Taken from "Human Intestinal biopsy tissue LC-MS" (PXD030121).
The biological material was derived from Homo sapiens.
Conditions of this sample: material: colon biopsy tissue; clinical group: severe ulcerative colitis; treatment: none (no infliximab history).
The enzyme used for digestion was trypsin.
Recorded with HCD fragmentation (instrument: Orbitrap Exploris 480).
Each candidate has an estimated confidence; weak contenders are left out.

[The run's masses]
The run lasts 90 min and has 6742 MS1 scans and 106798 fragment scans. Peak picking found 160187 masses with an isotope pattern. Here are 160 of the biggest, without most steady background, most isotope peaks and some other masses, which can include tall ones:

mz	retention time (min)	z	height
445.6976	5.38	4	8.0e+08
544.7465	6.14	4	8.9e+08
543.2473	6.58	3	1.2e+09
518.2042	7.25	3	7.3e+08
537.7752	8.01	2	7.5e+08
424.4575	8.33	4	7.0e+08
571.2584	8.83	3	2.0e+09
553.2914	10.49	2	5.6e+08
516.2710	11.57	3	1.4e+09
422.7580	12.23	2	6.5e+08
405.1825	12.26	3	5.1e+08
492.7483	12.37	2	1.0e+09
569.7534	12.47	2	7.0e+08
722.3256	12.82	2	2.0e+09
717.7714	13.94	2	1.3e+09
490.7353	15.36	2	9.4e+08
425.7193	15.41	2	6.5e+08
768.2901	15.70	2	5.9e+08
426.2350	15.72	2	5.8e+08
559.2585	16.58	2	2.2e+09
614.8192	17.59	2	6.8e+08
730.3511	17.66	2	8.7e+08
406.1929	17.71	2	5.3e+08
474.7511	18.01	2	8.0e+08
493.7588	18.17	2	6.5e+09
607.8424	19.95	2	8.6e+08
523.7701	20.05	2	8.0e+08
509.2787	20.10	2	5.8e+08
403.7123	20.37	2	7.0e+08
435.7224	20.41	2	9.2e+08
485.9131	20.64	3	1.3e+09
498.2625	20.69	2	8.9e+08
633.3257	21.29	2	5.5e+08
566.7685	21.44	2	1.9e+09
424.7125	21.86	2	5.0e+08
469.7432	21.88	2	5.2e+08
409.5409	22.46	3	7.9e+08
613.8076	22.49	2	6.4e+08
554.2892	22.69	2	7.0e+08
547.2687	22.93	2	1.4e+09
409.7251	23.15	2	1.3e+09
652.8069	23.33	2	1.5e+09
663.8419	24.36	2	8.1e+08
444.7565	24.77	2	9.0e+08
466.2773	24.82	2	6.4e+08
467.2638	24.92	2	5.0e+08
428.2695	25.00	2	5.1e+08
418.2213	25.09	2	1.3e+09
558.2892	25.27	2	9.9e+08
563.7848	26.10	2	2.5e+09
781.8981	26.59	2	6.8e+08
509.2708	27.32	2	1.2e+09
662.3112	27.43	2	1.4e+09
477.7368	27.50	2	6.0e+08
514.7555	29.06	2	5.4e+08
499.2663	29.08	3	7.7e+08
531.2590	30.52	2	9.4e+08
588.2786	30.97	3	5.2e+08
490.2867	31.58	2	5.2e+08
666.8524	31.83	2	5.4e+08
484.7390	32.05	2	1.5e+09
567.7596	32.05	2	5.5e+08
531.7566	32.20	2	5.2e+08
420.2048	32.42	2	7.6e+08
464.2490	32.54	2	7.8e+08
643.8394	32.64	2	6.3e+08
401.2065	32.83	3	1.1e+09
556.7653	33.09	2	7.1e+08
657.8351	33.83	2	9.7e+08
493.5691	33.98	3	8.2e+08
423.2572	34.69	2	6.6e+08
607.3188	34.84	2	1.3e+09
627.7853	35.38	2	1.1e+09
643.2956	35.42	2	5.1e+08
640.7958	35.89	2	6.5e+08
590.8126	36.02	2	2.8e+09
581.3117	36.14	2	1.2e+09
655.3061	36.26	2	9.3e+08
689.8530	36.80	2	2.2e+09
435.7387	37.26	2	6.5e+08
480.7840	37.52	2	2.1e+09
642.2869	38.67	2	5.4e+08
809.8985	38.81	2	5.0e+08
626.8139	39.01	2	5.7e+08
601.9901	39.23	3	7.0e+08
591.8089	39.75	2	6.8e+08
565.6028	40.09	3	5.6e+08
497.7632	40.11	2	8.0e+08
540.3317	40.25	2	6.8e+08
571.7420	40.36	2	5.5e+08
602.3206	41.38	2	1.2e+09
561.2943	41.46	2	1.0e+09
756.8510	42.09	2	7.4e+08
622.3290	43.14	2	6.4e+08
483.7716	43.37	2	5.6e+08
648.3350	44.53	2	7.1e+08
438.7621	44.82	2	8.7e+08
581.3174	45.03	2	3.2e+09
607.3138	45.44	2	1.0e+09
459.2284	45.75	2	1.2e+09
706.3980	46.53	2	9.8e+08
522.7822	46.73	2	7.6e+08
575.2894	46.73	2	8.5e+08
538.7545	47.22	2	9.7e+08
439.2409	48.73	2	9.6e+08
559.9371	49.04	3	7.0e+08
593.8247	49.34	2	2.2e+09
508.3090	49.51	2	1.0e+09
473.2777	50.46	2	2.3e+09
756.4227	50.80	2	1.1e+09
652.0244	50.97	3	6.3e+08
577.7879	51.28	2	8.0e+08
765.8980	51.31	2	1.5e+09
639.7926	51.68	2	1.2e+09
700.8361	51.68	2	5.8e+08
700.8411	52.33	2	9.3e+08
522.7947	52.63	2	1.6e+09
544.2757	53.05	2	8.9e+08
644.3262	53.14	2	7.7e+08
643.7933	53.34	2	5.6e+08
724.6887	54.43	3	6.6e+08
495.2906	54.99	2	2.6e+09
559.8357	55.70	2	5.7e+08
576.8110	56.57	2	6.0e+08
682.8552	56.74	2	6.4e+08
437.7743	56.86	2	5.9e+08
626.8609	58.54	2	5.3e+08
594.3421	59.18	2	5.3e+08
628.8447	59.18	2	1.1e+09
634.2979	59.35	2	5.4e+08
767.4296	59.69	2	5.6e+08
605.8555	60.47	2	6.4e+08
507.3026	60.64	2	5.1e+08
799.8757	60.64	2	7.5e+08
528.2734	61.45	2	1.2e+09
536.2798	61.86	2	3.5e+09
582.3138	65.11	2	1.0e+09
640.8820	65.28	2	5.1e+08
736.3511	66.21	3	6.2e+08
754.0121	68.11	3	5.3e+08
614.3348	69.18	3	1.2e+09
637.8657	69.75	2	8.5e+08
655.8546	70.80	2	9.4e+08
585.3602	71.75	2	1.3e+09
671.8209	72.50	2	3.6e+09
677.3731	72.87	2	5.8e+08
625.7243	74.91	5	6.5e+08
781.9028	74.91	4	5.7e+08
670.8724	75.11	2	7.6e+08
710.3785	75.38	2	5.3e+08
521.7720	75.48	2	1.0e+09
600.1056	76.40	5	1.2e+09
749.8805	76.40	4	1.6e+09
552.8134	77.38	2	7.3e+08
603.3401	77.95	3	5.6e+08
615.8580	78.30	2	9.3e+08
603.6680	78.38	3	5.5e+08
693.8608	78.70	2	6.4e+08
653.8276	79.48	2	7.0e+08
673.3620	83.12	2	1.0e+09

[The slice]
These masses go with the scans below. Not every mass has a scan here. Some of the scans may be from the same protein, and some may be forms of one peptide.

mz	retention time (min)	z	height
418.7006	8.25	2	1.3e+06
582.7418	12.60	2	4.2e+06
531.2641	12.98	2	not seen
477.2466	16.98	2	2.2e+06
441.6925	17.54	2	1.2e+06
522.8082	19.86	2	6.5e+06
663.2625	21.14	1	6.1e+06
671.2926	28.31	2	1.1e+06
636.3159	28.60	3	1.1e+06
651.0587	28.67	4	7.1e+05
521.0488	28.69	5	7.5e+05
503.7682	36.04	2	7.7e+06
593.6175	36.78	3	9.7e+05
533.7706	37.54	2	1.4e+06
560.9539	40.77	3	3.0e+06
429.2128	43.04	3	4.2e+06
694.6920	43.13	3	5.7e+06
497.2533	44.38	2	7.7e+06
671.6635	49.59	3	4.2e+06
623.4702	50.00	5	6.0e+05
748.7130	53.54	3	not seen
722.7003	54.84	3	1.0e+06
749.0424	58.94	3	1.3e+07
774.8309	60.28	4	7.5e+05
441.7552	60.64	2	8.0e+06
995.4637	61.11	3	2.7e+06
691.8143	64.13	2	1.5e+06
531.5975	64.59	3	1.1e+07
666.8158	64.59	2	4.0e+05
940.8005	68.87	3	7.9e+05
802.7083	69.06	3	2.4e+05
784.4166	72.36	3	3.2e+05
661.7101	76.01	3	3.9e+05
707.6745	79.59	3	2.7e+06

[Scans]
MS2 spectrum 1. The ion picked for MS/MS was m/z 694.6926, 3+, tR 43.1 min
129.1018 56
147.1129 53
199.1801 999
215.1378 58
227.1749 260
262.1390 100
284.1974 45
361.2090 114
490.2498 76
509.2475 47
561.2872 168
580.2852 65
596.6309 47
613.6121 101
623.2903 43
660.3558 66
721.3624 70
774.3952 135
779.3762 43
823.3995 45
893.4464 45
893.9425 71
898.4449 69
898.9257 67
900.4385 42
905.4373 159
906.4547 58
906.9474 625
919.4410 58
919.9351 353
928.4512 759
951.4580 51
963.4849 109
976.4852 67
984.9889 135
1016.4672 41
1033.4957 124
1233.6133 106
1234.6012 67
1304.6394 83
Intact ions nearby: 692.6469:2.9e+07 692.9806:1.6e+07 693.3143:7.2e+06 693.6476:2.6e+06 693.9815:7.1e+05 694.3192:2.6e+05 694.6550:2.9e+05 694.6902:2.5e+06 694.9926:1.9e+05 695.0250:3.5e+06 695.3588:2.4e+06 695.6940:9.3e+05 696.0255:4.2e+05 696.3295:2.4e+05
Candidate: IIGAK[Carbamyl]DHASIQMNVAEVDK (probable)
Annotation: 129.1018 [y1-H2O] | 147.1129 [y1] | 199.1801 [a2] | 227.1749 [b2] | 262.1390 [y2] | 284.1974 [b3] | 361.2090 [y3] | 490.2498 [y4] | 561.2872 [y5] | 660.3558 [y6] | 721.3624 [y13 2+] | 774.3952 [y7] | 905.4373 [y8] | 919.4410 [y17-H2O 2+] | 919.9351 [y17-NH3 2+] | 928.4512 [y17 2+] | 976.4852 [y18-NH3 2+] | 984.9889 [y18 2+] | 1016.4672 [y9-NH3] | 1033.4957 [y9] | 1233.6133 [y11] | 1304.6394 [y12]

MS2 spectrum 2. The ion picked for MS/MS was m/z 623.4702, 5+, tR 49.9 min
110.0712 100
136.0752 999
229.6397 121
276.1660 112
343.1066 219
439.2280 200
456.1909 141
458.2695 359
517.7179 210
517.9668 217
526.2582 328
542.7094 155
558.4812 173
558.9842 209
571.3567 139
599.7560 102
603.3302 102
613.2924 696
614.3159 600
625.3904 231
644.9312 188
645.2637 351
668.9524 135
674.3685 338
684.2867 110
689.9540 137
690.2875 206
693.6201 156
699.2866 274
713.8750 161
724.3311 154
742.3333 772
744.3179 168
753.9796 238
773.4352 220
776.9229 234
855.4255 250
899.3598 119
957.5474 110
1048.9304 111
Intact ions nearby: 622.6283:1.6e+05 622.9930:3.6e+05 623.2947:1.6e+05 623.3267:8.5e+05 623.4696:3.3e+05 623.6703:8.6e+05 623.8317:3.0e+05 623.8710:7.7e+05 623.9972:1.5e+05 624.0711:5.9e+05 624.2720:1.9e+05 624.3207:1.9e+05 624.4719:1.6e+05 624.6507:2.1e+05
Candidate: C[Carbamidomethyl]PESDHTAWIPFHGHC[Carbamidomethyl]YYIESSYTR (probable)
Annotation: 110.0712 [Imm-H] | 136.0752 [Imm-Y] | 276.1660 [y2] | 439.2280 [y3] | 526.2582 [y4] | 542.7094 [b9 2+] | 613.2924 [y5] | 644.9312 [b16 3+] | 645.2637 [b16 3+ M+1] | 699.2866 [b17 3+] | 742.3333 [y6] | 855.4255 [y7]

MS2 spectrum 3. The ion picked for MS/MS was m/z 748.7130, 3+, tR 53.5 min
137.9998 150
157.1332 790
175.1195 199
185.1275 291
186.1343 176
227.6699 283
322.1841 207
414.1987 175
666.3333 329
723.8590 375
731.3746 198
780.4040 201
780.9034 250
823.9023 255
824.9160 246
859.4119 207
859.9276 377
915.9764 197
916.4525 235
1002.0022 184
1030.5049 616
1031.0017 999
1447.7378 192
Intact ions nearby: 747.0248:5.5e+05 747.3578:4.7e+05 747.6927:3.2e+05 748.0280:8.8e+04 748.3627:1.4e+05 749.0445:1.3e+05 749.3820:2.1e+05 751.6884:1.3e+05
Candidate: ALGGDLASIN[Deamidated]NKEEQQTIWR (uncertain); else ALGGDLASINN[Deamidated]KEEQQTIWR (outside chance)
The site of the modification is ambiguous.
Annotation for the leading candidate: 157.1332 [a2] | 175.1195 [y1] | 185.1275 [b2] | 414.1987 [b5] | 666.3333 [y10 2+] | 723.8590 [y11 2+] | 780.4040 [y12 2+] | 780.9034 [y12 2+ M+1] | 823.9023 [y13 2+] | 859.4119 [y14 2+] | 915.9764 [y15 2+] | 1002.0022 [y17 2+] | 1030.5049 [y18 2+] | 1031.0017 [y18 2+ M+1]

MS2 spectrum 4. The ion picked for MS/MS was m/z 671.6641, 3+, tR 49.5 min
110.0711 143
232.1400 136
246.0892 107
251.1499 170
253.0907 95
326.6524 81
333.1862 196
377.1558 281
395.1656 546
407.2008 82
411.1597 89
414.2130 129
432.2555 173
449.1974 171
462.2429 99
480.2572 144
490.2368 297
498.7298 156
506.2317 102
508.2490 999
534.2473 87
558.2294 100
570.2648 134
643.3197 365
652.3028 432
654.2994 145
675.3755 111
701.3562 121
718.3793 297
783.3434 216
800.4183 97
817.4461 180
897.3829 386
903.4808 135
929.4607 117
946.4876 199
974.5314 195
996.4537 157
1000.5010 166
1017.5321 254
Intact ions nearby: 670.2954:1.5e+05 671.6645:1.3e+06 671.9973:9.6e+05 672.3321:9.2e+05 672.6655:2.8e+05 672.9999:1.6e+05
Candidate: DHASIQMNVAEVDK[Carbamyl]VTGR (probable)
Annotation: 110.0711 [Imm-H] | 232.1400 [y2] | 246.0892 [MN internal] | 253.0907 [b2] | 326.6524 [b6 2+] | 333.1862 [y3] | 411.1597 [b4] | 432.2555 [y4] | 449.1974 [b8 2+] | 498.7298 [b9 2+] | 506.2317 [b5-H2O] | 534.2473 [b10 2+] | 652.3028 [b6] | 701.3562 [y6-NH3] | 718.3793 [y6] | 783.3434 [b7] | 800.4183 [y7-NH3] | 817.4461 [y7] | 897.3829 [b8] | 929.4607 [y8-NH3] | 946.4876 [y8] | 996.4537 [b9] | 1000.5010 [y9-NH3] | 1017.5321 [y9]

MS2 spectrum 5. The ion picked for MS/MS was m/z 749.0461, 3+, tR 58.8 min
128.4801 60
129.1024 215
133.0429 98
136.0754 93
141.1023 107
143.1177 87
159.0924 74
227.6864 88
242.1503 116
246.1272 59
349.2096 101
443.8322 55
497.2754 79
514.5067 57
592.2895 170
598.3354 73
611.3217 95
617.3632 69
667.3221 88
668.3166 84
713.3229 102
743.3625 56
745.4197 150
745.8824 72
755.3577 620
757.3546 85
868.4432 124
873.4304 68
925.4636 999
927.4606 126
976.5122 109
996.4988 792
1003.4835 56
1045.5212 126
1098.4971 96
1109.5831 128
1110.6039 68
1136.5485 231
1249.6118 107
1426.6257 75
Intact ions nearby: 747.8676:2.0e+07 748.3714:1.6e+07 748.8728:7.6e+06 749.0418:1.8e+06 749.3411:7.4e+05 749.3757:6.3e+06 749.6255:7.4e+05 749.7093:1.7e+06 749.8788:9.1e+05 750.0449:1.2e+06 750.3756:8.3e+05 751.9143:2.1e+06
Candidate: IKDFLQGSSC[Carbamidomethyl]IAGIYNETTK (secure)
Annotation: 129.1024 [y1-H2O] | 133.0429 [Imm-C(cam)] | 136.0754 [Imm-Y] | 242.1503 [LQ internal] | 349.2096 [y3] | 592.2895 [y5] | 617.3632 [b5] | 743.3625 [p-NH3 3+] | 745.4197 [b6] | 745.8824 [b14 2+] | 755.3577 [y6] | 868.4432 [y7] | 925.4636 [y8] | 976.5122 [b9] | 996.4988 [y9] | 1109.5831 [y10] | 1136.5485 [b10] | 1249.6118 [b11] | 1426.6257 [y13-NH3]

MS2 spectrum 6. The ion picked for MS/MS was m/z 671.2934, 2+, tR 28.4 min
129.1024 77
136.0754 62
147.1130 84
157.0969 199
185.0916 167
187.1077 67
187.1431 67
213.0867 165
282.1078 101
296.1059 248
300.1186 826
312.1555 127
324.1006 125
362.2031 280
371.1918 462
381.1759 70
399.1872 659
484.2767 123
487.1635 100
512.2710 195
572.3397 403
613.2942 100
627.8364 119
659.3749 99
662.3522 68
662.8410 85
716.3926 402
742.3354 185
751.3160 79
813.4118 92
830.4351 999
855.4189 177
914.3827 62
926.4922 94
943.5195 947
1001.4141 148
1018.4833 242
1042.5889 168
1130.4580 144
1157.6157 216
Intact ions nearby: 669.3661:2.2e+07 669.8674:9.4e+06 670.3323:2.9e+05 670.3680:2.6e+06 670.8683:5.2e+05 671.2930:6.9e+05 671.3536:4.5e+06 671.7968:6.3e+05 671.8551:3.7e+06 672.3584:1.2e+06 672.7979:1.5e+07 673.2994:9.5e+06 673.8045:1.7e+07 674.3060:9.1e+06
Against scan 2, the neutral mass is about 1771.74 Da lighter. The peaks in common include scan 2's y5, y6 and y7.
Candidate: C[Carbamidomethyl]YYIESSYTR (probable)
Annotation: 136.0754 [Imm-Y] | 296.1059 [a2] | 324.1006 [b2] | 487.1635 [b3] | 613.2942 [y5] | 742.3354 [y6] | 855.4189 [y7] | 1018.4833 [y8]

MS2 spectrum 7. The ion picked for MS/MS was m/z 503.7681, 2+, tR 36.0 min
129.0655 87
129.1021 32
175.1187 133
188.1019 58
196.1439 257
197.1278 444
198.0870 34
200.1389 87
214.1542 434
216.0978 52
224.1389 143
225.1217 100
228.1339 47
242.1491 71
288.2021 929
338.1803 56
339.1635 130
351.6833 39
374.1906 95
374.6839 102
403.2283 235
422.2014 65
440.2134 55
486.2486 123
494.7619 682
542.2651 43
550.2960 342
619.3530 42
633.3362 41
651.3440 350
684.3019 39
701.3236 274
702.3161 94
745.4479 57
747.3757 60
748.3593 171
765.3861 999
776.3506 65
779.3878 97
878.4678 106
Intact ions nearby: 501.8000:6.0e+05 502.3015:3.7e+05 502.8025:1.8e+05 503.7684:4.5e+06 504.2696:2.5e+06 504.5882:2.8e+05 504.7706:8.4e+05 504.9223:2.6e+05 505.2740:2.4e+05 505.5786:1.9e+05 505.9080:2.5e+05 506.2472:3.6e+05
Candidate: QINTFDLR (secure)
Annotation: 175.1187 [y1] | 188.1019 [NT-CO internal] | 198.0870 [NT-H2O internal] | 200.1389 [IN-CO internal] | 214.1542 [a2] | 216.0978 [NT internal] | 224.1389 [b2-H2O] | 225.1217 [b2-NH3] | 228.1339 [IN internal] | 242.1491 [b2] | 288.2021 [y2] | 338.1803 [b3-H2O] | 339.1635 [b3-NH3] | 374.1906 [y6-H2O 2+] | 374.6839 [y6-NH3 2+] | 403.2283 [y3] | 440.2134 [b4-NH3] | 494.7619 [p-H2O 2+] | 550.2960 [y4] | 633.3362 [y5-H2O] | 651.3440 [y5] | 701.3236 [b6-H2O] | 747.3757 [y6-H2O] | 748.3593 [y6-NH3] | 765.3861 [y6] | 878.4678 [y7]

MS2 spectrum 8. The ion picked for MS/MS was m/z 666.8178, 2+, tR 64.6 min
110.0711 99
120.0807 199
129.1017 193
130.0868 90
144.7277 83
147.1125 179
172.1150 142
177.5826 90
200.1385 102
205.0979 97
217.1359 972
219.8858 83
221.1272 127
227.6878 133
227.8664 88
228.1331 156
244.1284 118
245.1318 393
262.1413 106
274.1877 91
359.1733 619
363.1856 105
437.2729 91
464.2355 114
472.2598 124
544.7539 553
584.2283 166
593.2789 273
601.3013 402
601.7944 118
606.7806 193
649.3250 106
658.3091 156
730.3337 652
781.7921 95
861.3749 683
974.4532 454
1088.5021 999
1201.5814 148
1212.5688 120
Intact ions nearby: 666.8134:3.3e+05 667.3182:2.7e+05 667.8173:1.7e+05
Candidate: MLNLMHETTDK (secure)
Annotation: 110.0711 [Imm-H] | 129.1017 [y1-H2O] | 130.0868 [y1-NH3] | 147.1125 [y1] | 200.1385 [LN-CO internal] | 217.1359 [a2] | 228.1331 [LN internal] | 244.1284 [y2-H2O] | 245.1318 [b2] | 262.1413 [y2] | 359.1733 [b3] | 363.1856 [y3] | 464.2355 [y4] | 472.2598 [b4] | 544.7539 [y9 2+] | 593.2789 [y5] | 601.3013 [y10 2+] | 658.3091 [p-NH3 2+] | 730.3337 [y6] | 861.3749 [y7] | 974.4532 [y8] | 1088.5021 [y9] | 1201.5814 [y10]

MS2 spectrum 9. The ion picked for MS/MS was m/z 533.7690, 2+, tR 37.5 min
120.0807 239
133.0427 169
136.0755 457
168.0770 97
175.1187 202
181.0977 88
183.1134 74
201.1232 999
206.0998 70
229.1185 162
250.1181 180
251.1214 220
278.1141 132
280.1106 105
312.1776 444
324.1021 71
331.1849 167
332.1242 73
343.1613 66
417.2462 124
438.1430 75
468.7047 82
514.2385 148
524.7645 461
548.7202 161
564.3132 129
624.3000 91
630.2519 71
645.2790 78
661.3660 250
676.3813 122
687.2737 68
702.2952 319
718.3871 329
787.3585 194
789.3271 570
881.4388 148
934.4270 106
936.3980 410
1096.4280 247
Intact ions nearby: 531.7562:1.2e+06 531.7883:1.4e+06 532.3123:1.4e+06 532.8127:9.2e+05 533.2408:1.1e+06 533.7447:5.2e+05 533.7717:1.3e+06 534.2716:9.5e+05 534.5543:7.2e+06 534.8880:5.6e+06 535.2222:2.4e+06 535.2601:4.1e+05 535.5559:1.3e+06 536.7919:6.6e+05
Candidate: QGYGPFLER (secure)
Annotation: 120.0807 [Imm-F] | 136.0755 [Imm-Y] | 168.0770 [b2-H2O] | 175.1187 [y1] | 278.1141 [GYG internal] | 331.1849 [y5 2+] | 332.1242 [b3-NH3] | 417.2462 [y3] | 524.7645 [p-H2O 2+] | 564.3132 [y4] | 661.3660 [y5] | 718.3871 [y6]

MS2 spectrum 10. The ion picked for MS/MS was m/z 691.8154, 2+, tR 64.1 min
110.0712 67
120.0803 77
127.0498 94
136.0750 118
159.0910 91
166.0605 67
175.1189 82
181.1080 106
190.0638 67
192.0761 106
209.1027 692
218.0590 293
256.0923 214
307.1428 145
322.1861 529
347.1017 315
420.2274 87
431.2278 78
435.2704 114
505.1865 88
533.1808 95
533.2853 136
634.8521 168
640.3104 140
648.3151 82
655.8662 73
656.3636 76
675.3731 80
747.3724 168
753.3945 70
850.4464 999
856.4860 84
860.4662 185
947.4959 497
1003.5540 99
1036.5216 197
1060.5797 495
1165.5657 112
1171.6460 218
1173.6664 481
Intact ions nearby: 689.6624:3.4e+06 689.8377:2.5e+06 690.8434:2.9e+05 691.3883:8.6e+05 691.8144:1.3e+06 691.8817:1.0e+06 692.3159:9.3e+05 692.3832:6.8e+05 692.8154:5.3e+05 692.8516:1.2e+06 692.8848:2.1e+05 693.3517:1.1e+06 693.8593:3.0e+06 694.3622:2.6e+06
Candidate: GC[Carbamidomethyl]EWPLGYIC[Carbamidomethyl]K (secure)
Annotation: 136.0750 [Imm-Y] | 159.0910 [Imm-W] | 190.0638 [a2] | 218.0590 [b2] | 307.1428 [y2] | 347.1017 [b3] | 420.2274 [y3] | 431.2278 [PLGY internal] | 505.1865 [a4] | 533.1808 [b4] | 640.3104 [y5] | 753.3945 [y6] | 850.4464 [y7] | 1036.5216 [y8] | 1165.5657 [y9]
Likely also present: AHLLSLVDVMQR, 2+, precursor 691.39. Ions: 175.1189 [y1] | 209.1027 [b2] | 322.1861 [b3] | 435.2704 [b4] | 533.2853 [y4] | 648.3151 [y5] | 860.4662 [y7] | 947.4959 [y8] | 1060.5797 [y9] | 1173.6664 [y10]

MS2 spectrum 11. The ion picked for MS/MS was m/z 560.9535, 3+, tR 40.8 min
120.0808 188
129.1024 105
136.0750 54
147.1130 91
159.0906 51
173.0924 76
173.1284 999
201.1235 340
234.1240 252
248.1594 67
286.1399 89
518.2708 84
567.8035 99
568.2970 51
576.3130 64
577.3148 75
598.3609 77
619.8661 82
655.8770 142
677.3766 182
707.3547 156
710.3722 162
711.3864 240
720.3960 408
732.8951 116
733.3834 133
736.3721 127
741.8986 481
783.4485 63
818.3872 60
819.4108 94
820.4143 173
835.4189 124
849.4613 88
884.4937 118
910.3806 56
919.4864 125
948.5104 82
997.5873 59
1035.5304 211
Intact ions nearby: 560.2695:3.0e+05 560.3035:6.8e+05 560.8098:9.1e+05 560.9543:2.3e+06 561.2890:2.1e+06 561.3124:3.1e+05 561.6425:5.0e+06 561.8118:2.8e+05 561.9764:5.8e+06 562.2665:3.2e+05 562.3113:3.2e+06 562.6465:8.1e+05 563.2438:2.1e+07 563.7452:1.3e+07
Candidate: NFGDLVSIQSESEKK (secure)
Annotation: 120.0808 [Imm-F] | 129.1024 [y1-H2O] | 147.1130 [y1] | 234.1240 [a2] | 286.1399 [GDL internal] | 518.2708 [y9 2+] | 567.8035 [y10 2+] | 707.3547 [y6] | 710.3722 [y13 2+] | 818.3872 [y7-NH3] | 835.4189 [y7] | 948.5104 [y8] | 1035.5304 [y9]

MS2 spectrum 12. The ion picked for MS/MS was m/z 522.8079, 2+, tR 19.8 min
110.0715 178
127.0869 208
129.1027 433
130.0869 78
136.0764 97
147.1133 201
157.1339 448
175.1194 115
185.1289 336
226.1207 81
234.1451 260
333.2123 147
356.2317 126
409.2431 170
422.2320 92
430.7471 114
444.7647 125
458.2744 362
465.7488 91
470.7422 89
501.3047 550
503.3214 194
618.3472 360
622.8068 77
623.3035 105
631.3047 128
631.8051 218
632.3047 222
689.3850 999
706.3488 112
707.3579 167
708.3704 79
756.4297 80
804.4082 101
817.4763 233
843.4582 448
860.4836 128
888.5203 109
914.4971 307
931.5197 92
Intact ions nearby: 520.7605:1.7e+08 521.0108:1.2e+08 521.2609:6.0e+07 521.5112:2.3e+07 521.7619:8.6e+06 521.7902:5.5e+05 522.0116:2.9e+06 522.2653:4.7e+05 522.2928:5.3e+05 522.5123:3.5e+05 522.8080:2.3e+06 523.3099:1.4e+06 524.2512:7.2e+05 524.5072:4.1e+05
Candidate: LAK[Carbamyl]ADGIVSK (probable)
Annotation: 129.1027 [y1-H2O] | 130.0869 [y1-NH3] | 147.1133 [y1] | 157.1339 [a2] | 185.1289 [b2] | 234.1451 [y2] | 333.2123 [y3] | 356.2317 [b3] | 422.2320 [y8-NH3 2+] | 430.7471 [y8 2+] | 503.3214 [y5] | 618.3472 [y6] | 689.3850 [y7] | 843.4582 [y8-NH3] | 860.4836 [y8] | 914.4971 [y9-NH3] | 931.5197 [y9]

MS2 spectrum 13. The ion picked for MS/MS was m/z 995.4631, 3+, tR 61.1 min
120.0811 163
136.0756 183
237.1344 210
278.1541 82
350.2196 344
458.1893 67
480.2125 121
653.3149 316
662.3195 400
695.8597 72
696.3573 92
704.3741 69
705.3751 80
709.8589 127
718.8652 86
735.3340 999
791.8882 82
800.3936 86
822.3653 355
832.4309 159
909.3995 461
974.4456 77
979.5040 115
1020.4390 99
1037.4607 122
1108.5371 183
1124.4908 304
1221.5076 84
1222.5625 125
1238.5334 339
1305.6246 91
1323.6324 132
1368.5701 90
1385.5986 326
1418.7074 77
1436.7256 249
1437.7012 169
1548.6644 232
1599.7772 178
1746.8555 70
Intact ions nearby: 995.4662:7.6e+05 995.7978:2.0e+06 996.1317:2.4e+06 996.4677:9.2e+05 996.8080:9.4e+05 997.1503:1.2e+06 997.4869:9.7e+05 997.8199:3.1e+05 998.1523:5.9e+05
Candidate: VHLPQEGAFENTLYFNSQSSPGTSDMK (secure)
Annotation: 120.0811 [Imm-F] | 136.0756 [Imm-Y] | 237.1344 [b2] | 278.1541 [y2] | 350.2196 [b3] | 458.1893 [PGTSD internal] | 480.2125 [y4] | 653.3149 [b12-H2O 2+] | 662.3195 [b12 2+] | 704.3741 [b6] | 709.8589 [b13-H2O 2+] | 718.8652 [b13 2+] | 735.3340 [y7] | 791.8882 [b14-NH3 2+] | 800.3936 [b14 2+] | 822.3653 [y8] | 832.4309 [b8] | 909.3995 [y9] | 979.5040 [b9] | 1020.4390 [y10-NH3] | 1037.4607 [y10] | 1108.5371 [b10] | 1124.4908 [y11] | 1221.5076 [y12-NH3] | 1238.5334 [y12] | 1305.6246 [b12-H2O] | 1323.6324 [b12] | 1368.5701 [y13-NH3] | 1385.5986 [y13] | 1418.7074 [b13-H2O] | 1436.7256 [b13] | 1548.6644 [y14] | 1599.7772 [b14] | 1746.8555 [b15]

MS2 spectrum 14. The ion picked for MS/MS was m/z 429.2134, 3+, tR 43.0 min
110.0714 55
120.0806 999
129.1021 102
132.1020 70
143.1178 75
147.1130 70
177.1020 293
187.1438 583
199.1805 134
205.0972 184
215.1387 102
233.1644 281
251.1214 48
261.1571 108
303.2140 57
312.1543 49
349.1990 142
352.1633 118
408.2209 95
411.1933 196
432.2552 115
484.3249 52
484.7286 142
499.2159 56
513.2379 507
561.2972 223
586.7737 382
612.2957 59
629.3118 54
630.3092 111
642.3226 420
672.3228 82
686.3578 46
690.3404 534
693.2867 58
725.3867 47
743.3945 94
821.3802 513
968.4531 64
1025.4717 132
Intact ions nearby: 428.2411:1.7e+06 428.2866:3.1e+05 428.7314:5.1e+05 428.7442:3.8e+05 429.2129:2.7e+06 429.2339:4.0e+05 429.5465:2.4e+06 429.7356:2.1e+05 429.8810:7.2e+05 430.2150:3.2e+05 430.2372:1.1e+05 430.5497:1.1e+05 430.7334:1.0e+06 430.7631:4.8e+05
Candidate: IFGFMEEERK (secure)
Annotation: 120.0806 [Imm-F] | 129.1021 [y1-H2O] | 147.1130 [y1] | 177.1020 [FG-CO internal] | 205.0972 [FG internal] | 233.1644 [a2] | 261.1571 [b2] | 303.2140 [y2] | 352.1633 [FGF internal] | 411.1933 [y6 2+] | 432.2552 [y3] | 484.7286 [y7 2+] | 513.2379 [y8 2+] | 561.2972 [y4] | 586.7737 [y9 2+] | 672.3228 [y5-H2O] | 690.3404 [y5] | 821.3802 [y6] | 968.4531 [y7] | 1025.4717 [y8]

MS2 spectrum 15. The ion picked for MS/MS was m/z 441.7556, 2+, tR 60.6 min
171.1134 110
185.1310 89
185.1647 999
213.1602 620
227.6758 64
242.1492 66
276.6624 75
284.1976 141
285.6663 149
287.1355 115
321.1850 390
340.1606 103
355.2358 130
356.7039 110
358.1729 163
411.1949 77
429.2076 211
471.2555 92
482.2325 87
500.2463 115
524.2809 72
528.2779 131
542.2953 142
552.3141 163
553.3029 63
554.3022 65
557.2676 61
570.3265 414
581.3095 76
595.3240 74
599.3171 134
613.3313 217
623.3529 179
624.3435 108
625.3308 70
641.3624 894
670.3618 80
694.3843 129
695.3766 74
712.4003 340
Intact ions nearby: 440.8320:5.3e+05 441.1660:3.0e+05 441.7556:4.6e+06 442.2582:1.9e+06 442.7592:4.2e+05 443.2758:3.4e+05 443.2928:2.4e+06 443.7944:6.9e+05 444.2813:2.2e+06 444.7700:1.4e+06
Candidate: IGLAE[Dehydrated]EIR (outside chance); else IGLAEE[Dehydrated]IR (outside chance)
The site of the modification is ambiguous.
Annotation for the leading candidate: 171.1134 [b2] | 284.1976 [b3] | 355.2358 [b4] | 356.7039 [y6 2+] | 528.2779 [y4] | 581.3095 [y5-H2O] | 599.3171 [y5] | 694.3843 [y6-H2O] | 695.3766 [y6-NH3] | 712.4003 [y6]

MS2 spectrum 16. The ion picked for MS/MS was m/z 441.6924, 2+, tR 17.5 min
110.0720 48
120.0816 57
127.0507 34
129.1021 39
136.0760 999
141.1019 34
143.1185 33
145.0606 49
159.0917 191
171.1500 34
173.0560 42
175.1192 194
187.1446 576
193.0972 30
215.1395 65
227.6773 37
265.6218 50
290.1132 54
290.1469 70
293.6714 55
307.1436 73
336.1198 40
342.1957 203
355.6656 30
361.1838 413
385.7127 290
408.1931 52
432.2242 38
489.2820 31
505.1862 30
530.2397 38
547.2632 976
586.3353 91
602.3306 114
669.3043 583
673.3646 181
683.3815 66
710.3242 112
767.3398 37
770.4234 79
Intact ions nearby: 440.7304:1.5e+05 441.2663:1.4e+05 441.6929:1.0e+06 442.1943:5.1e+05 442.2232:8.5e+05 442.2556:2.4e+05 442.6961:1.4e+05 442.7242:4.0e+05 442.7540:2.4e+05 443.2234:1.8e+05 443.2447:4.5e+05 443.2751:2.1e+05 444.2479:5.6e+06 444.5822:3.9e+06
Candidate: DGYWADR (secure)
Annotation: 136.0760 [Imm-Y] | 145.0606 [a2] | 159.0917 [Imm-W] | 173.0560 [b2] | 175.1192 [y1] | 265.6218 [y4-NH3 2+] | 290.1469 [y2] | 336.1198 [b3] | 355.6656 [y5 2+] | 361.1838 [y3] | 530.2397 [y4-NH3] | 547.2632 [y4] | 710.3242 [y5]

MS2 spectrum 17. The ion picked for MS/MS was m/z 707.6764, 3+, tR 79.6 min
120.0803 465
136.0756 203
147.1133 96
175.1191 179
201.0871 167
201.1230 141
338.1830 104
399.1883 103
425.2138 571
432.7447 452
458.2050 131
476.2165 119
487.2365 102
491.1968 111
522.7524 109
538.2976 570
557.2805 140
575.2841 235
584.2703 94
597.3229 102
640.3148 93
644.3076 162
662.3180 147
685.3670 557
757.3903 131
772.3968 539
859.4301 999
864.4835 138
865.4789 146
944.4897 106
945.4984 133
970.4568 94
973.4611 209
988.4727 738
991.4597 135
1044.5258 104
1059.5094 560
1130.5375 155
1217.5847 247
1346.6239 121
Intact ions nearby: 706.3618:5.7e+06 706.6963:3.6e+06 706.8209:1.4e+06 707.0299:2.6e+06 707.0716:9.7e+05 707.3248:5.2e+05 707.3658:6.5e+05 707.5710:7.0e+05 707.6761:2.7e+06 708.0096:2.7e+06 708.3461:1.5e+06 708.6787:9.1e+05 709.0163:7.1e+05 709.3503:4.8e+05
Candidate: MGSSLVSIESAAESSFLSYR (secure)
Annotation: 120.0803 [Imm-F] | 136.0756 [Imm-Y] | 175.1191 [y1] | 201.0871 [AE internal] | 201.1230 [SL internal] | 338.1830 [y2] | 425.2138 [y3] | 458.2050 [b5-H2O] | 476.2165 [b5] | 538.2976 [y4] | 557.2805 [b6-H2O] | 575.2841 [b6] | 644.3076 [b7-H2O] | 662.3180 [b7] | 685.3670 [y5] | 757.3903 [b8-H2O] | 772.3968 [y6] | 859.4301 [y7] | 970.4568 [y8-H2O] | 973.4611 [b10-H2O] | 988.4727 [y8] | 1059.5094 [y9] | 1130.5375 [y10] | 1217.5847 [y11] | 1346.6239 [y12]

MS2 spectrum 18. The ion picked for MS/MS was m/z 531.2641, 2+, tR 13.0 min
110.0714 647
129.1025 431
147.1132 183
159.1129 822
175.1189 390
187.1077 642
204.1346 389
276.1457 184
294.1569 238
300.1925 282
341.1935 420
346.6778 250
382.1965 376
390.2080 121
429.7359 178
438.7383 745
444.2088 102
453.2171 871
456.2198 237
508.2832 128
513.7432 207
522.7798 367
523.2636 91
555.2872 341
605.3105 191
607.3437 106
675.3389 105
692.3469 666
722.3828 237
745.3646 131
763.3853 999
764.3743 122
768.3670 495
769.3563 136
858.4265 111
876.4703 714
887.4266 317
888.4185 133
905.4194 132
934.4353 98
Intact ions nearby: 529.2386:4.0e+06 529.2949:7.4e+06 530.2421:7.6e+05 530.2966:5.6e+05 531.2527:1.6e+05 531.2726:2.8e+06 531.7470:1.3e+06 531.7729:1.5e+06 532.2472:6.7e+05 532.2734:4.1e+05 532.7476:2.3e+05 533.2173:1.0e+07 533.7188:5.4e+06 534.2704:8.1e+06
Candidate: GVHYTNWGK (secure)
Annotation: 110.0714 [Imm-H] | 129.1025 [a2] | 147.1132 [y1] | 187.1077 [y2-NH3] | 204.1346 [y2] | 276.1457 [b3-H2O] | 294.1569 [b3] | 444.2088 [y7-H2O 2+] | 453.2171 [y7 2+] | 605.3105 [y5] | 768.3670 [y6] | 887.4266 [y7-H2O] | 905.4194 [y7]

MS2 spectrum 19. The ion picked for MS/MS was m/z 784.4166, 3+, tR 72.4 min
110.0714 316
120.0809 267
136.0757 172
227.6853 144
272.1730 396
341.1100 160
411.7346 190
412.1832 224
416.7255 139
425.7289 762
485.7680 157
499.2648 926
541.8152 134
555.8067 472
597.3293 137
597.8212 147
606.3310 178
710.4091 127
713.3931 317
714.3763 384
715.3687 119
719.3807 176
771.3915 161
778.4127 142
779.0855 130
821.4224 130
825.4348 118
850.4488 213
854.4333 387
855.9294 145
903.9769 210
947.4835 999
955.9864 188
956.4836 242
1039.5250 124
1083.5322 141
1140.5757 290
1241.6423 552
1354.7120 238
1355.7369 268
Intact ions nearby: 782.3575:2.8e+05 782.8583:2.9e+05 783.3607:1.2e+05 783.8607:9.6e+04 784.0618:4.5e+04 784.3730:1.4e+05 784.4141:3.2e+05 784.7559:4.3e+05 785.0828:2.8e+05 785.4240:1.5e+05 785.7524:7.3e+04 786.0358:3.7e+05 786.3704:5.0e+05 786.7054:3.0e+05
Candidate: GRGELVTHFLTTDVDSLSYLK (probable)
Annotation: 110.0714 [Imm-H] | 120.0809 [Imm-F] | 136.0757 [Imm-Y] | 416.7255 [b8-H2O 2+] | 425.7289 [b8 2+] | 499.2648 [b9 2+] | 555.8067 [b10 2+] | 597.3293 [b11-H2O 2+] | 597.8212 [b11-NH3 2+] | 606.3310 [b11 2+] | 710.4091 [y6] | 713.3931 [b7] | 714.3763 [b13 2+] | 778.4127 [p-H2O 3+] | 821.4224 [b15 2+] | 825.4348 [y7] | 850.4488 [b8] | 855.9294 [b16-H2O 2+] | 955.9864 [b18-H2O 2+] | 956.4836 [b18-NH3 2+] | 1039.5250 [y9] | 1140.5757 [y10] | 1241.6423 [y11] | 1354.7120 [y12]

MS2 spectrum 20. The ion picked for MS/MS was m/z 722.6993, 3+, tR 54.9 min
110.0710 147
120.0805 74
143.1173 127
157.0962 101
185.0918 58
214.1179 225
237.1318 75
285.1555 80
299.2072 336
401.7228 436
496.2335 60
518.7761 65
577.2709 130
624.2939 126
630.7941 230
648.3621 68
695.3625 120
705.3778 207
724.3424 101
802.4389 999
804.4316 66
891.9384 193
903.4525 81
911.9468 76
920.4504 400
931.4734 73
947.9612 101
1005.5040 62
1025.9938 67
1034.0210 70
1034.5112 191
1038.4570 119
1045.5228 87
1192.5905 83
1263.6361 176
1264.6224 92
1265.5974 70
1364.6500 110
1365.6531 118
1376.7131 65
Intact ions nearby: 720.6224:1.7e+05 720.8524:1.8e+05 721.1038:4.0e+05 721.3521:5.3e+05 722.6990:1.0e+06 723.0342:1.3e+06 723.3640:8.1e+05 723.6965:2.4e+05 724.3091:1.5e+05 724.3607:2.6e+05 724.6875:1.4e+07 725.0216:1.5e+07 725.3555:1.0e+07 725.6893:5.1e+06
Candidate: VGGIGPDGHIAFNEPGSSLVSR (secure)
Annotation: 110.0710 [Imm-H] | 120.0805 [Imm-F] | 157.0962 [b2] | 214.1179 [b3] | 285.1555 [GGIG internal] | 401.7228 [y8 2+] | 648.3621 [y6] | 705.3778 [y7] | 802.4389 [y8] | 891.9384 [y17 2+] | 903.4525 [b10] | 911.9468 [y18-NH3 2+] | 920.4504 [y18 2+] | 931.4734 [y9] | 1005.5040 [y20 2+] | 1034.0210 [y21 2+] | 1045.5228 [y10] | 1192.5905 [y11] | 1263.6361 [y12] | 1364.6500 [b14] | 1365.6531 [b14 M+1] | 1376.7131 [y13]

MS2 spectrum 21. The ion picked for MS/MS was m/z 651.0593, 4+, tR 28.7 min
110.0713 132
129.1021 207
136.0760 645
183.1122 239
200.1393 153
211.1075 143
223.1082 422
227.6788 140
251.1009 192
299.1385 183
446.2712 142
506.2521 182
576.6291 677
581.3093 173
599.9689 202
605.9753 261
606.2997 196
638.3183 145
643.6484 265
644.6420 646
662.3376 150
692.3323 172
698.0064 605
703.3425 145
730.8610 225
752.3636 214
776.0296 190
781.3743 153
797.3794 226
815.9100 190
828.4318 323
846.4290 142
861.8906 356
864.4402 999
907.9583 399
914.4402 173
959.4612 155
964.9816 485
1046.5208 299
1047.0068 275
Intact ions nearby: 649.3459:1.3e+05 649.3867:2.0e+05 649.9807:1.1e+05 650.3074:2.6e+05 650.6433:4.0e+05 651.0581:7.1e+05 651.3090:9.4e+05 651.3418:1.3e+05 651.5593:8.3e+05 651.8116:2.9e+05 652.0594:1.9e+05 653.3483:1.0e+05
Candidate: AGMSYYNSPGLHVQHMGTSHGITR (secure)
Annotation: 110.0713 [Imm-H] | 136.0760 [Imm-Y] | 223.1082 [SY-CO internal] | 251.1009 [SY internal] | 446.2712 [y4] | 576.6291 [y16 3+] | 643.6484 [y18 3+] | 662.3376 [y12 2+] | 698.0064 [y19 3+] | 730.8610 [y13 2+] | 752.3636 [y20 3+] | 776.0296 [b22 3+] | 781.3743 [y21 3+] | 815.9100 [y15 2+] | 828.4318 [y8] | 864.4402 [y16 2+] | 907.9583 [y17 2+] | 959.4612 [y9] | 964.9816 [y18 2+] | 1046.5208 [y19 2+]

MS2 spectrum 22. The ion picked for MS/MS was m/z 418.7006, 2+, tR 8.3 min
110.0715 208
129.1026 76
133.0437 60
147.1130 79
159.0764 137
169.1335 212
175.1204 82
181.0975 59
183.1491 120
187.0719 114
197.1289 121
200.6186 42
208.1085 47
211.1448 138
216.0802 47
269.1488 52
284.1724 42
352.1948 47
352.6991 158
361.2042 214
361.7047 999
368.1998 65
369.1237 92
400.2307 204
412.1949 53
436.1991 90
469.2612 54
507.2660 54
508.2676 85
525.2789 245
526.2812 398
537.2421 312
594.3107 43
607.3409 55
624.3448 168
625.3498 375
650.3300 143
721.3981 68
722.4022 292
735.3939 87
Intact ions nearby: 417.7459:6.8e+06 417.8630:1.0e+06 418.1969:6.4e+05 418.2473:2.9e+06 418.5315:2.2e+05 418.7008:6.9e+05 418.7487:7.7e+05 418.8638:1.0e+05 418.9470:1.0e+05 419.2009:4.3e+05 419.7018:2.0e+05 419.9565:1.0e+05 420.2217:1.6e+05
Candidate: DALTTC[Carbamidomethyl]R (probable)
Annotation: 133.0437 [Imm-C(cam)] | 159.0764 [a2] | 175.1204 [y1] | 187.0719 [b2] | 436.1991 [y3] | 537.2421 [y4] | 650.3300 [y5]

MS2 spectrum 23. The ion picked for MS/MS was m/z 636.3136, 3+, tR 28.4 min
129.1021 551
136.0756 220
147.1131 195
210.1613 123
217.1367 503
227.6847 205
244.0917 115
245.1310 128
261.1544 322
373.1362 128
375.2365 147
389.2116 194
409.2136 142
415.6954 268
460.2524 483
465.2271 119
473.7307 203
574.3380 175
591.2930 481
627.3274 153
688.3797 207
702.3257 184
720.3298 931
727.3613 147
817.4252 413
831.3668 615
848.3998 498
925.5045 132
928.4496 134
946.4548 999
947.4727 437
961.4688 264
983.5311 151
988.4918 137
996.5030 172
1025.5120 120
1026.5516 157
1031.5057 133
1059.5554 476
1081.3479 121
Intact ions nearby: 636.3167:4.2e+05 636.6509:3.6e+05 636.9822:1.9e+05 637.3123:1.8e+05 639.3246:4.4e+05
Candidate: KVFAQNEEIQEMAQNK (secure)
Annotation: 129.1021 [y1-H2O] | 147.1131 [y1] | 210.1613 [b2-H2O] | 244.0917 [NE internal] | 261.1544 [y2] | 373.1362 [NEE internal] | 375.2365 [b3] | 389.2116 [y3] | 409.2136 [b7 2+] | 415.6954 [y7-H2O 2+] | 460.2524 [y4] | 465.2271 [b8-NH3 2+] | 473.7307 [b8 2+] | 574.3380 [b5] | 591.2930 [y5] | 688.3797 [b6] | 702.3257 [y6-H2O] | 720.3298 [y6] | 817.4252 [b7] | 831.3668 [y7-NH3] | 848.3998 [y7] | 928.4496 [b8-H2O] | 946.4548 [b8] | 961.4688 [y8] | 1059.5554 [b9]

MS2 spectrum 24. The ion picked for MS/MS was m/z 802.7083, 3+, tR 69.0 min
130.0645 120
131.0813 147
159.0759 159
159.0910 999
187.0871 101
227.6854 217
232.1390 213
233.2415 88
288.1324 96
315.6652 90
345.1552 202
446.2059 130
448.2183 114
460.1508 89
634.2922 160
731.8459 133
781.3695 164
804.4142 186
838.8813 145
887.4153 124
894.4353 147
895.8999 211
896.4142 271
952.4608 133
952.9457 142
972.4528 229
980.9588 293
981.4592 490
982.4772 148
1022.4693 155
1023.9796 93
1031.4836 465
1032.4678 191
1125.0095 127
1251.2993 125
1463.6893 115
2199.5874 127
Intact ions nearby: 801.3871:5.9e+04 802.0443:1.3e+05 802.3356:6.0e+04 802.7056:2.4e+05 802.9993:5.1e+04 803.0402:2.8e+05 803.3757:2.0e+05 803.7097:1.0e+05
Candidate: SAWTGLNDVNSEHTFLWTDGR (secure)
Annotation: 131.0813 [a2] | 159.0759 [b2] | 159.0910 [Imm-W] | 232.1390 [y2] | 288.1324 [WT internal] | 345.1552 [b3] | 446.2059 [b4] | 448.2183 [y4] | 634.2922 [y5] | 731.8459 [y12 2+] | 781.3695 [y13 2+] | 838.8813 [y14 2+] | 894.4353 [y7] | 895.8999 [y15 2+] | 952.4608 [y16 2+] | 972.4528 [y17-NH3 2+] | 980.9588 [y17 2+] | 981.4592 [y17 2+ M+1] | 1022.4693 [y18-H2O 2+] | 1031.4836 [y18 2+]

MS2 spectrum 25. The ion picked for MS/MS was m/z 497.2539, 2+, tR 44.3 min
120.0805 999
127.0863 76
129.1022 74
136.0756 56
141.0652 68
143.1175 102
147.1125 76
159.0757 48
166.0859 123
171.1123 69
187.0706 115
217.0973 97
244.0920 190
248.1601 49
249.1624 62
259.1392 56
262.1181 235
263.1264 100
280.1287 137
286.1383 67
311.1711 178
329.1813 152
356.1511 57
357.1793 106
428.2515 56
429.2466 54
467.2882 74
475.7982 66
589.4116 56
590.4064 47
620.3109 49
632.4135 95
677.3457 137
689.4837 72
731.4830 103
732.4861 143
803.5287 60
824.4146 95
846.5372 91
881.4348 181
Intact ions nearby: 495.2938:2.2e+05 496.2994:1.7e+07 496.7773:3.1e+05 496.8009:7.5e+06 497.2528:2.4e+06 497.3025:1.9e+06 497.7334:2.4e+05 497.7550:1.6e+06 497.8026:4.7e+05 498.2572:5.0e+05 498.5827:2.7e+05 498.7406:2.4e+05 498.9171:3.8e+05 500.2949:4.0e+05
Candidate: ADGIVSK[Carbamyl]NF (probable)
Annotation: 120.0805 [Imm-F] | 159.0757 [a2] | 166.0859 [y1] | 187.0706 [b2] | 244.0920 [b3] | 262.1181 [y2-H2O] | 280.1287 [y2] | 286.1383 [DGI internal] | 329.1813 [a4] | 357.1793 [b4]

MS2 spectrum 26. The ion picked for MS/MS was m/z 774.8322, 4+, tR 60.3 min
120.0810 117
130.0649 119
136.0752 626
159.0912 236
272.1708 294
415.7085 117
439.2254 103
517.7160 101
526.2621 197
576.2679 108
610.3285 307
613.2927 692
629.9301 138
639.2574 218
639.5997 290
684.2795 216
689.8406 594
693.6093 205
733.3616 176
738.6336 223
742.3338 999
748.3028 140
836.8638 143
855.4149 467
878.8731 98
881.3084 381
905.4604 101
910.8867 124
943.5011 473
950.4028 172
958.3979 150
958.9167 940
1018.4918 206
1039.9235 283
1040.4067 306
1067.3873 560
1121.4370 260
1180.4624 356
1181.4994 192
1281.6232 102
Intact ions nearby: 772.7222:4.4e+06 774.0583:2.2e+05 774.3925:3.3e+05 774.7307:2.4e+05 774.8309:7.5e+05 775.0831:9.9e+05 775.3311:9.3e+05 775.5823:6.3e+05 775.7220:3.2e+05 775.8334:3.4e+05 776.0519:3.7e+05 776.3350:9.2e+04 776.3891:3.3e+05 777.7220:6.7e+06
Relative to scan 2, the neutral mass is about 17.01 Da lighter. Shared peaks include scan 2's y3, y4, y5, y6 and y7. Shifted by that mass, divided by the ion's charge: that scan's b17 3+ to 693.6093.
Candidate: C[Pyro-carbamidomethyl]PESDHTAWIPFHGHC[Carbamidomethyl]YYIESSYTR (favoured)
Annotation: 120.0810 [Imm-F] | 136.0752 [Imm-Y] | 159.0912 [Imm-W] | 439.2254 [y3] | 526.2621 [y4] | 576.2679 [PFHGH internal] | 613.2927 [y5] | 639.2574 [b11 2+] | 693.6093 [b17 3+] | 742.3338 [y6] | 836.8638 [y13 2+] | 855.4149 [y7] | 881.3084 [b8] | 950.4028 [y15-NH3 2+] | 958.3979 [b16 2+] | 958.9167 [y15 2+] | 1018.4918 [y8] | 1039.9235 [b17 2+] | 1067.3873 [b9] | 1121.4370 [b18 2+] | 1180.4624 [b10]

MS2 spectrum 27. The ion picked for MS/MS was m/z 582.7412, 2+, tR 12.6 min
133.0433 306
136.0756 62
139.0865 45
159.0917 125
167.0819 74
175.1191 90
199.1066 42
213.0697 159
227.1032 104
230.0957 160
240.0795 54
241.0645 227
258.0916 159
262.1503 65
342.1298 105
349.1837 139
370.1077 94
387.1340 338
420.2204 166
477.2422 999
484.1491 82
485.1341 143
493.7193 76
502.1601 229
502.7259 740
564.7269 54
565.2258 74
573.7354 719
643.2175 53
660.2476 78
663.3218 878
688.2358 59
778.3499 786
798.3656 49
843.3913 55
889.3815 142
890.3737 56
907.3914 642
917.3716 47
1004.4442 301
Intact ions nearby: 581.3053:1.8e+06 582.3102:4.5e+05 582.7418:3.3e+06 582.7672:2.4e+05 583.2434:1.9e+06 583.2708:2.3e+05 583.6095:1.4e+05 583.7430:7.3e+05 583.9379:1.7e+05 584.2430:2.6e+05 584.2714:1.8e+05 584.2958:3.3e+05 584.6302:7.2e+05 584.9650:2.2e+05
Candidate: C[Carbamidomethyl]PEDWGASSR (secure)
Annotation: 133.0433 [a1] | 159.0917 [Imm-W] | 175.1191 [y1] | 199.1066 [PE-CO internal] | 227.1032 [PE internal] | 230.0957 [a2] | 240.0795 [b2-H2O] | 258.0916 [b2] | 262.1503 [y2] | 342.1298 [PED internal] | 349.1837 [y3] | 387.1340 [b3] | 420.2204 [y4] | 477.2422 [y5] | 484.1491 [b4-H2O] | 493.7193 [y9-H2O 2+] | 502.1601 [b4] | 502.7259 [y9 2+] | 573.7354 [p-H2O 2+] | 660.2476 [a5] | 663.3218 [y6] | 688.2358 [b5] | 778.3499 [y7] | 889.3815 [y8-H2O] | 907.3914 [y8] | 1004.4442 [y9]

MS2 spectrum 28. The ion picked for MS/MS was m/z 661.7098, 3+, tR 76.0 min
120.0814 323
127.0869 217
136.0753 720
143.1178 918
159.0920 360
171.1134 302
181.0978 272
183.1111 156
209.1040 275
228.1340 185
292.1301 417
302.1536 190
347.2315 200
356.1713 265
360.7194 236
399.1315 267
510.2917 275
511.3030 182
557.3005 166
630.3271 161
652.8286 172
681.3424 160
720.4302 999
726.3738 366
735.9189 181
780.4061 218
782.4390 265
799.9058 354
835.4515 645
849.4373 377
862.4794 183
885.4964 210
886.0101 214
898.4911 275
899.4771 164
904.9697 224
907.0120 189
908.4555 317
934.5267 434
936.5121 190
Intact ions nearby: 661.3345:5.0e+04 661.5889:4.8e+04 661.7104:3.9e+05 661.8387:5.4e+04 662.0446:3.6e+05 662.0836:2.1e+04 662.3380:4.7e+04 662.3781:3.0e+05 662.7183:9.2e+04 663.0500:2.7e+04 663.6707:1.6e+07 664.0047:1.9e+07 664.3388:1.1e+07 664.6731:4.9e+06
Candidate: GLMLVHNK[Carbamyl]LVDPLYSIK (probable)
Annotation: 136.0753 [Imm-Y] | 143.1178 [a2] | 171.1134 [b2] | 302.1536 [b3] | 347.2315 [y3] | 360.7194 [y6 2+] | 510.2917 [y4] | 720.4302 [y6] | 835.4515 [y7] | 862.4794 [b15 2+] | 898.4911 [y15-NH3 2+] | 907.0120 [y15 2+] | 934.5267 [y8] | 936.5121 [b8]

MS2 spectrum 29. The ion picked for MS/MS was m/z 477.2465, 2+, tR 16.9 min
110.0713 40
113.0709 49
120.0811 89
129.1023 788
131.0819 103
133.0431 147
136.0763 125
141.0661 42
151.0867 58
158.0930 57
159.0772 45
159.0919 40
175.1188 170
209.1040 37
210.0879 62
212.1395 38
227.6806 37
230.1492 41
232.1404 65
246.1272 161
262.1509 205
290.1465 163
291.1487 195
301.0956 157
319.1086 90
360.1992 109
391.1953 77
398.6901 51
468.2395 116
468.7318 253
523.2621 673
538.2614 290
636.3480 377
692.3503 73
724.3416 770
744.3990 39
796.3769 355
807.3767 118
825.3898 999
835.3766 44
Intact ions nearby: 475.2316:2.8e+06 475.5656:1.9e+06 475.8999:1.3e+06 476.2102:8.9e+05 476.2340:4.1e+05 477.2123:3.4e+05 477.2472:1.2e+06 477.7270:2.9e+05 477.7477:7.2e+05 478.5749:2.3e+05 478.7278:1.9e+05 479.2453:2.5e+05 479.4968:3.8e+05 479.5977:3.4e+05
Candidate: KTWFESR (secure)
Annotation: 120.0811 [Imm-F] | 158.0930 [y1-NH3] | 159.0919 [Imm-W] | 175.1188 [y1] | 212.1395 [b2-H2O] | 230.1492 [b2] | 262.1509 [y2] | 391.1953 [y3] | 468.2395 [p-H2O 2+] | 468.7318 [p-NH3 2+] | 538.2614 [y4] | 724.3416 [y5] | 807.3767 [y6-H2O] | 825.3898 [y6]

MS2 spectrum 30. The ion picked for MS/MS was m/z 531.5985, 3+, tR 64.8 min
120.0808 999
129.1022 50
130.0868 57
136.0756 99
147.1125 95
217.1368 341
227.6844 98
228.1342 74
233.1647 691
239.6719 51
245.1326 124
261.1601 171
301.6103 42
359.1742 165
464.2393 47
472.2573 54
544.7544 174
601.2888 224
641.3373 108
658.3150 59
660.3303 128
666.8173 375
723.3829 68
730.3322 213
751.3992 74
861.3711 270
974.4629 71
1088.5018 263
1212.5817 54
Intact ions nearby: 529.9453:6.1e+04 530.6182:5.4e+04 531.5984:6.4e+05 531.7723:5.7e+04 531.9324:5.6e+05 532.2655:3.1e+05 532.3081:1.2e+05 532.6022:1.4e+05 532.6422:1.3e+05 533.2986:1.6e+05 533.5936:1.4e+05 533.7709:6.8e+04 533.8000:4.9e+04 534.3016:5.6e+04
Compared with scan 8, the neutral mass is about 260.15 Da heavier. The two peak together, so the shorter may have broken off the longer in the ion source. Shared peaks include that scan's y1, y4, y6, y7, y8, y9, y9 2+ and y10 2+.
Candidate: FIMLNLMHETTDK (secure)
Annotation: 120.0808 [Imm-F] | 129.1022 [y1-H2O] | 130.0868 [y1-NH3] | 147.1125 [y1] | 217.1368 [IM-CO internal] | 228.1342 [LN internal] | 233.1647 [a2] | 245.1326 [IM internal] | 261.1601 [b2] | 359.1742 [MLN internal] | 464.2393 [y4] | 472.2573 [IMLN internal] | 544.7544 [y9 2+] | 601.2888 [y10 2+] | 658.3150 [y11-NH3 2+] | 666.8173 [y11 2+] | 730.3322 [y6] | 861.3711 [y7] | 974.4629 [y8] | 1088.5018 [y9] | 1212.5817 [b10-H2O]

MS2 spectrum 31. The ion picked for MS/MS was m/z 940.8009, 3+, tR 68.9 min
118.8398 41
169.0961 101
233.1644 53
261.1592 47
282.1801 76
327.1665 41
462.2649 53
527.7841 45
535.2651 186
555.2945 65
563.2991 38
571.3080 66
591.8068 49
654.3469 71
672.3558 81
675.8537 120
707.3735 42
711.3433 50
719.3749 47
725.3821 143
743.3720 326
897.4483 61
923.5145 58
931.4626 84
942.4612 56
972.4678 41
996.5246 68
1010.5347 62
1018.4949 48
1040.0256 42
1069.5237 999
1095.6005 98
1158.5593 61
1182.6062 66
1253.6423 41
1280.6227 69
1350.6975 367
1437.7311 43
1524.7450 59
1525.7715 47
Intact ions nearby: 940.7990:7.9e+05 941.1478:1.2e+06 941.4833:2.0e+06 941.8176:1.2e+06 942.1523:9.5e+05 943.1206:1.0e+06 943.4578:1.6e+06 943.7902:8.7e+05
Candidate: FIMLNLMHETTDKNLSPDGQYVPR picked at isotope +1 (outside chance); else FIMLNLMHETTDKN[Deamidated]LSPDGQYVPR (outside chance); else FIMLN[Deamidated]LMHETTDKNLSPDGQYVPR (outside chance)
Annotation for the leading candidate: 233.1644 [a2] | 261.1592 [b2] | 719.3749 [y6] | 931.4626 [y8] | 1018.4949 [y9]

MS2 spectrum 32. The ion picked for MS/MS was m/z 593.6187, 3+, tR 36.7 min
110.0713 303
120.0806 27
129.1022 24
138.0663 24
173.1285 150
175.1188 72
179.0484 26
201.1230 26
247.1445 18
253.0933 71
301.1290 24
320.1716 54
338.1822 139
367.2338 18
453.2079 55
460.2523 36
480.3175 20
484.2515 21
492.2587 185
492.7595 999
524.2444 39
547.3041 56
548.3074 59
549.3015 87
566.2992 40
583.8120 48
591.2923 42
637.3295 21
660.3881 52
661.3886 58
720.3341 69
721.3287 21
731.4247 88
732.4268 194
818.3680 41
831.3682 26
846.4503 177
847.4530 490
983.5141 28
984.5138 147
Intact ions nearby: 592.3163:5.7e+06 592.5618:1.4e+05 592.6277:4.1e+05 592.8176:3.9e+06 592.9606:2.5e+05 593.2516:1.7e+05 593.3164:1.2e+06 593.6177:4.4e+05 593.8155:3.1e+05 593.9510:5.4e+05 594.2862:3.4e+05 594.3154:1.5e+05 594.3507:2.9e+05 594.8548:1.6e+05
Against scan 23, this peptide measures about 128.08 Da lighter. The peaks in common include that scan's y4, y5 and y6. Shifted by that mass: scan 23's b3 to 247.1445 (b2 here), b8 to 818.3680 (b7 here).
Candidate: VFAQNEEIQEMAQNK (probable)
Annotation: 120.0806 [Imm-F] | 129.1022 [y1-H2O] | 247.1445 [b2] | 460.2523 [y4] | 591.2923 [y5] | 720.3341 [y6] | 818.3680 [b7] | 831.3682 [y7-NH3]

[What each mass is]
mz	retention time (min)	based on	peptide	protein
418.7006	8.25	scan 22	DALTTC[Carbamidomethyl]R	MRC1
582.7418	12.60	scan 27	C[Carbamidomethyl]PEDWGASSR	MRC1
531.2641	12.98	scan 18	GVHYTNWGK	MRC1
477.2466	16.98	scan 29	KTWFESR	MRC1
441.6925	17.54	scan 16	DGYWADR	MRC1
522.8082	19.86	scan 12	LAK[Carbamyl]ADGIVSK	RPS21
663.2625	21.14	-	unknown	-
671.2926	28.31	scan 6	C[Carbamidomethyl]YYIESSYTR	MRC1
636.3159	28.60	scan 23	KVFAQNEEIQEMAQNK	AGR3
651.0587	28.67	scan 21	AGMSYYNSPGLHVQHMGTSHGITR	CCDC6
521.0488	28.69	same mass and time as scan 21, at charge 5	AGMSYYNSPGLHVQHMGTSHGITR	CCDC6
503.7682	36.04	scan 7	QINTFDLR	LAMP2
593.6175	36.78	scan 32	VFAQNEEIQEMAQNK	AGR3
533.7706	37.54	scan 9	QGYGPFLER	MYO1A
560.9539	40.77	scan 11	NFGDLVSIQSESEKK	MRC1
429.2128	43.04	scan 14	IFGFMEEERK	MRC1
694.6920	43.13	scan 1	IIGAK[Carbamyl]DHASIQMNVAEVDK	RPS21
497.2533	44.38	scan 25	ADGIVSK[Carbamyl]NF	RPS21
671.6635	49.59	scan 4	DHASIQMNVAEVDK[Carbamyl]VTGR	RPS21
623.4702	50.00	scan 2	C[Carbamidomethyl]PESDHTAWIPFHGHC[Carbamidomethyl]YYIESSYTR	MRC1
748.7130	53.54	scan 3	ALGGDLASIN[Deamidated]NKEEQQTIWR (site uncertain)	MRC1
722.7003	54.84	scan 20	VGGIGPDGHIAFNEPGSSLVSR	GNPDA1 (or a close relative)
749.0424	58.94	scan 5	IKDFLQGSSC[Carbamidomethyl]IAGIYNETTK	DSP
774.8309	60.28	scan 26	C[Pyro-carbamidomethyl]PESDHTAWIPFHGHC[Carbamidomethyl]YYIESSYTR (uncertain)	MRC1, if the peptide is right
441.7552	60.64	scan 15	IGLAE[Dehydrated]EIR (only a guess)	ACACA, if the peptide is right
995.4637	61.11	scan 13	VHLPQEGAFENTLYFNSQSSPGTSDMK	MRC1
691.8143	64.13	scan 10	GC[Carbamidomethyl]EWPLGYIC[Carbamidomethyl]K	MRC1
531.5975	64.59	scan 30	FIMLNLMHETTDK	AGR3
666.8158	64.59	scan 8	MLNLMHETTDK	AGR3
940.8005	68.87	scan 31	FIMLNLMHETTDKNLSPDGQYVPR picked at isotope +1 (only a guess)	AGR3, if the peptide is right
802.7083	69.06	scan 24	SAWTGLNDVNSEHTFLWTDGR	MRC1
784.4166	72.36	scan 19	GRGELVTHFLTTDVDSLSYLK	TANGO2
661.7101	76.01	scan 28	GLMLVHNK[Carbamyl]LVDPLYSIK	GNPDA1
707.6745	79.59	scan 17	MGSSLVSIESAAESSFLSYR	MRC1

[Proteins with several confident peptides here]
- Scans 1, 4, 12 and 25: 4 peptides of Small ribosomal subunit protein eS21 (RPS21, P63220). These scans cover residues 23-45 and 72-83 of its 83 residues.
- Scans 2, 3, 6, 10, 11, 13, 14, 16, 17, 18, 22, 24, 27 and 29: 14 peptides of Macrophage mannose receptor 1 (MRC1, P22897). These scans cover residues 386-392, 470-487, 646-655, 671-677, 682-701, 831-845, 959-968, 1006-1035, 1230-1254, 1266-1285 and 1416-1442 of its 1456 residues. Scan 26 may belong here too.
- Scans 8, 23, 30 and 32: 4 peptides of Anterior gradient protein 3 (AGR3, Q8TD06). These scans cover residues 79-107 of its 166 residues. Scan 31 may belong here too.
- Scans 20 and 28: 2 peptides of Glucosamine-6-phosphate deaminase 1 (GNPDA1, P46926). These scans cover residues 135-156 and 257-273 of its 289 residues. 1 of the peptides could also come from a close relative.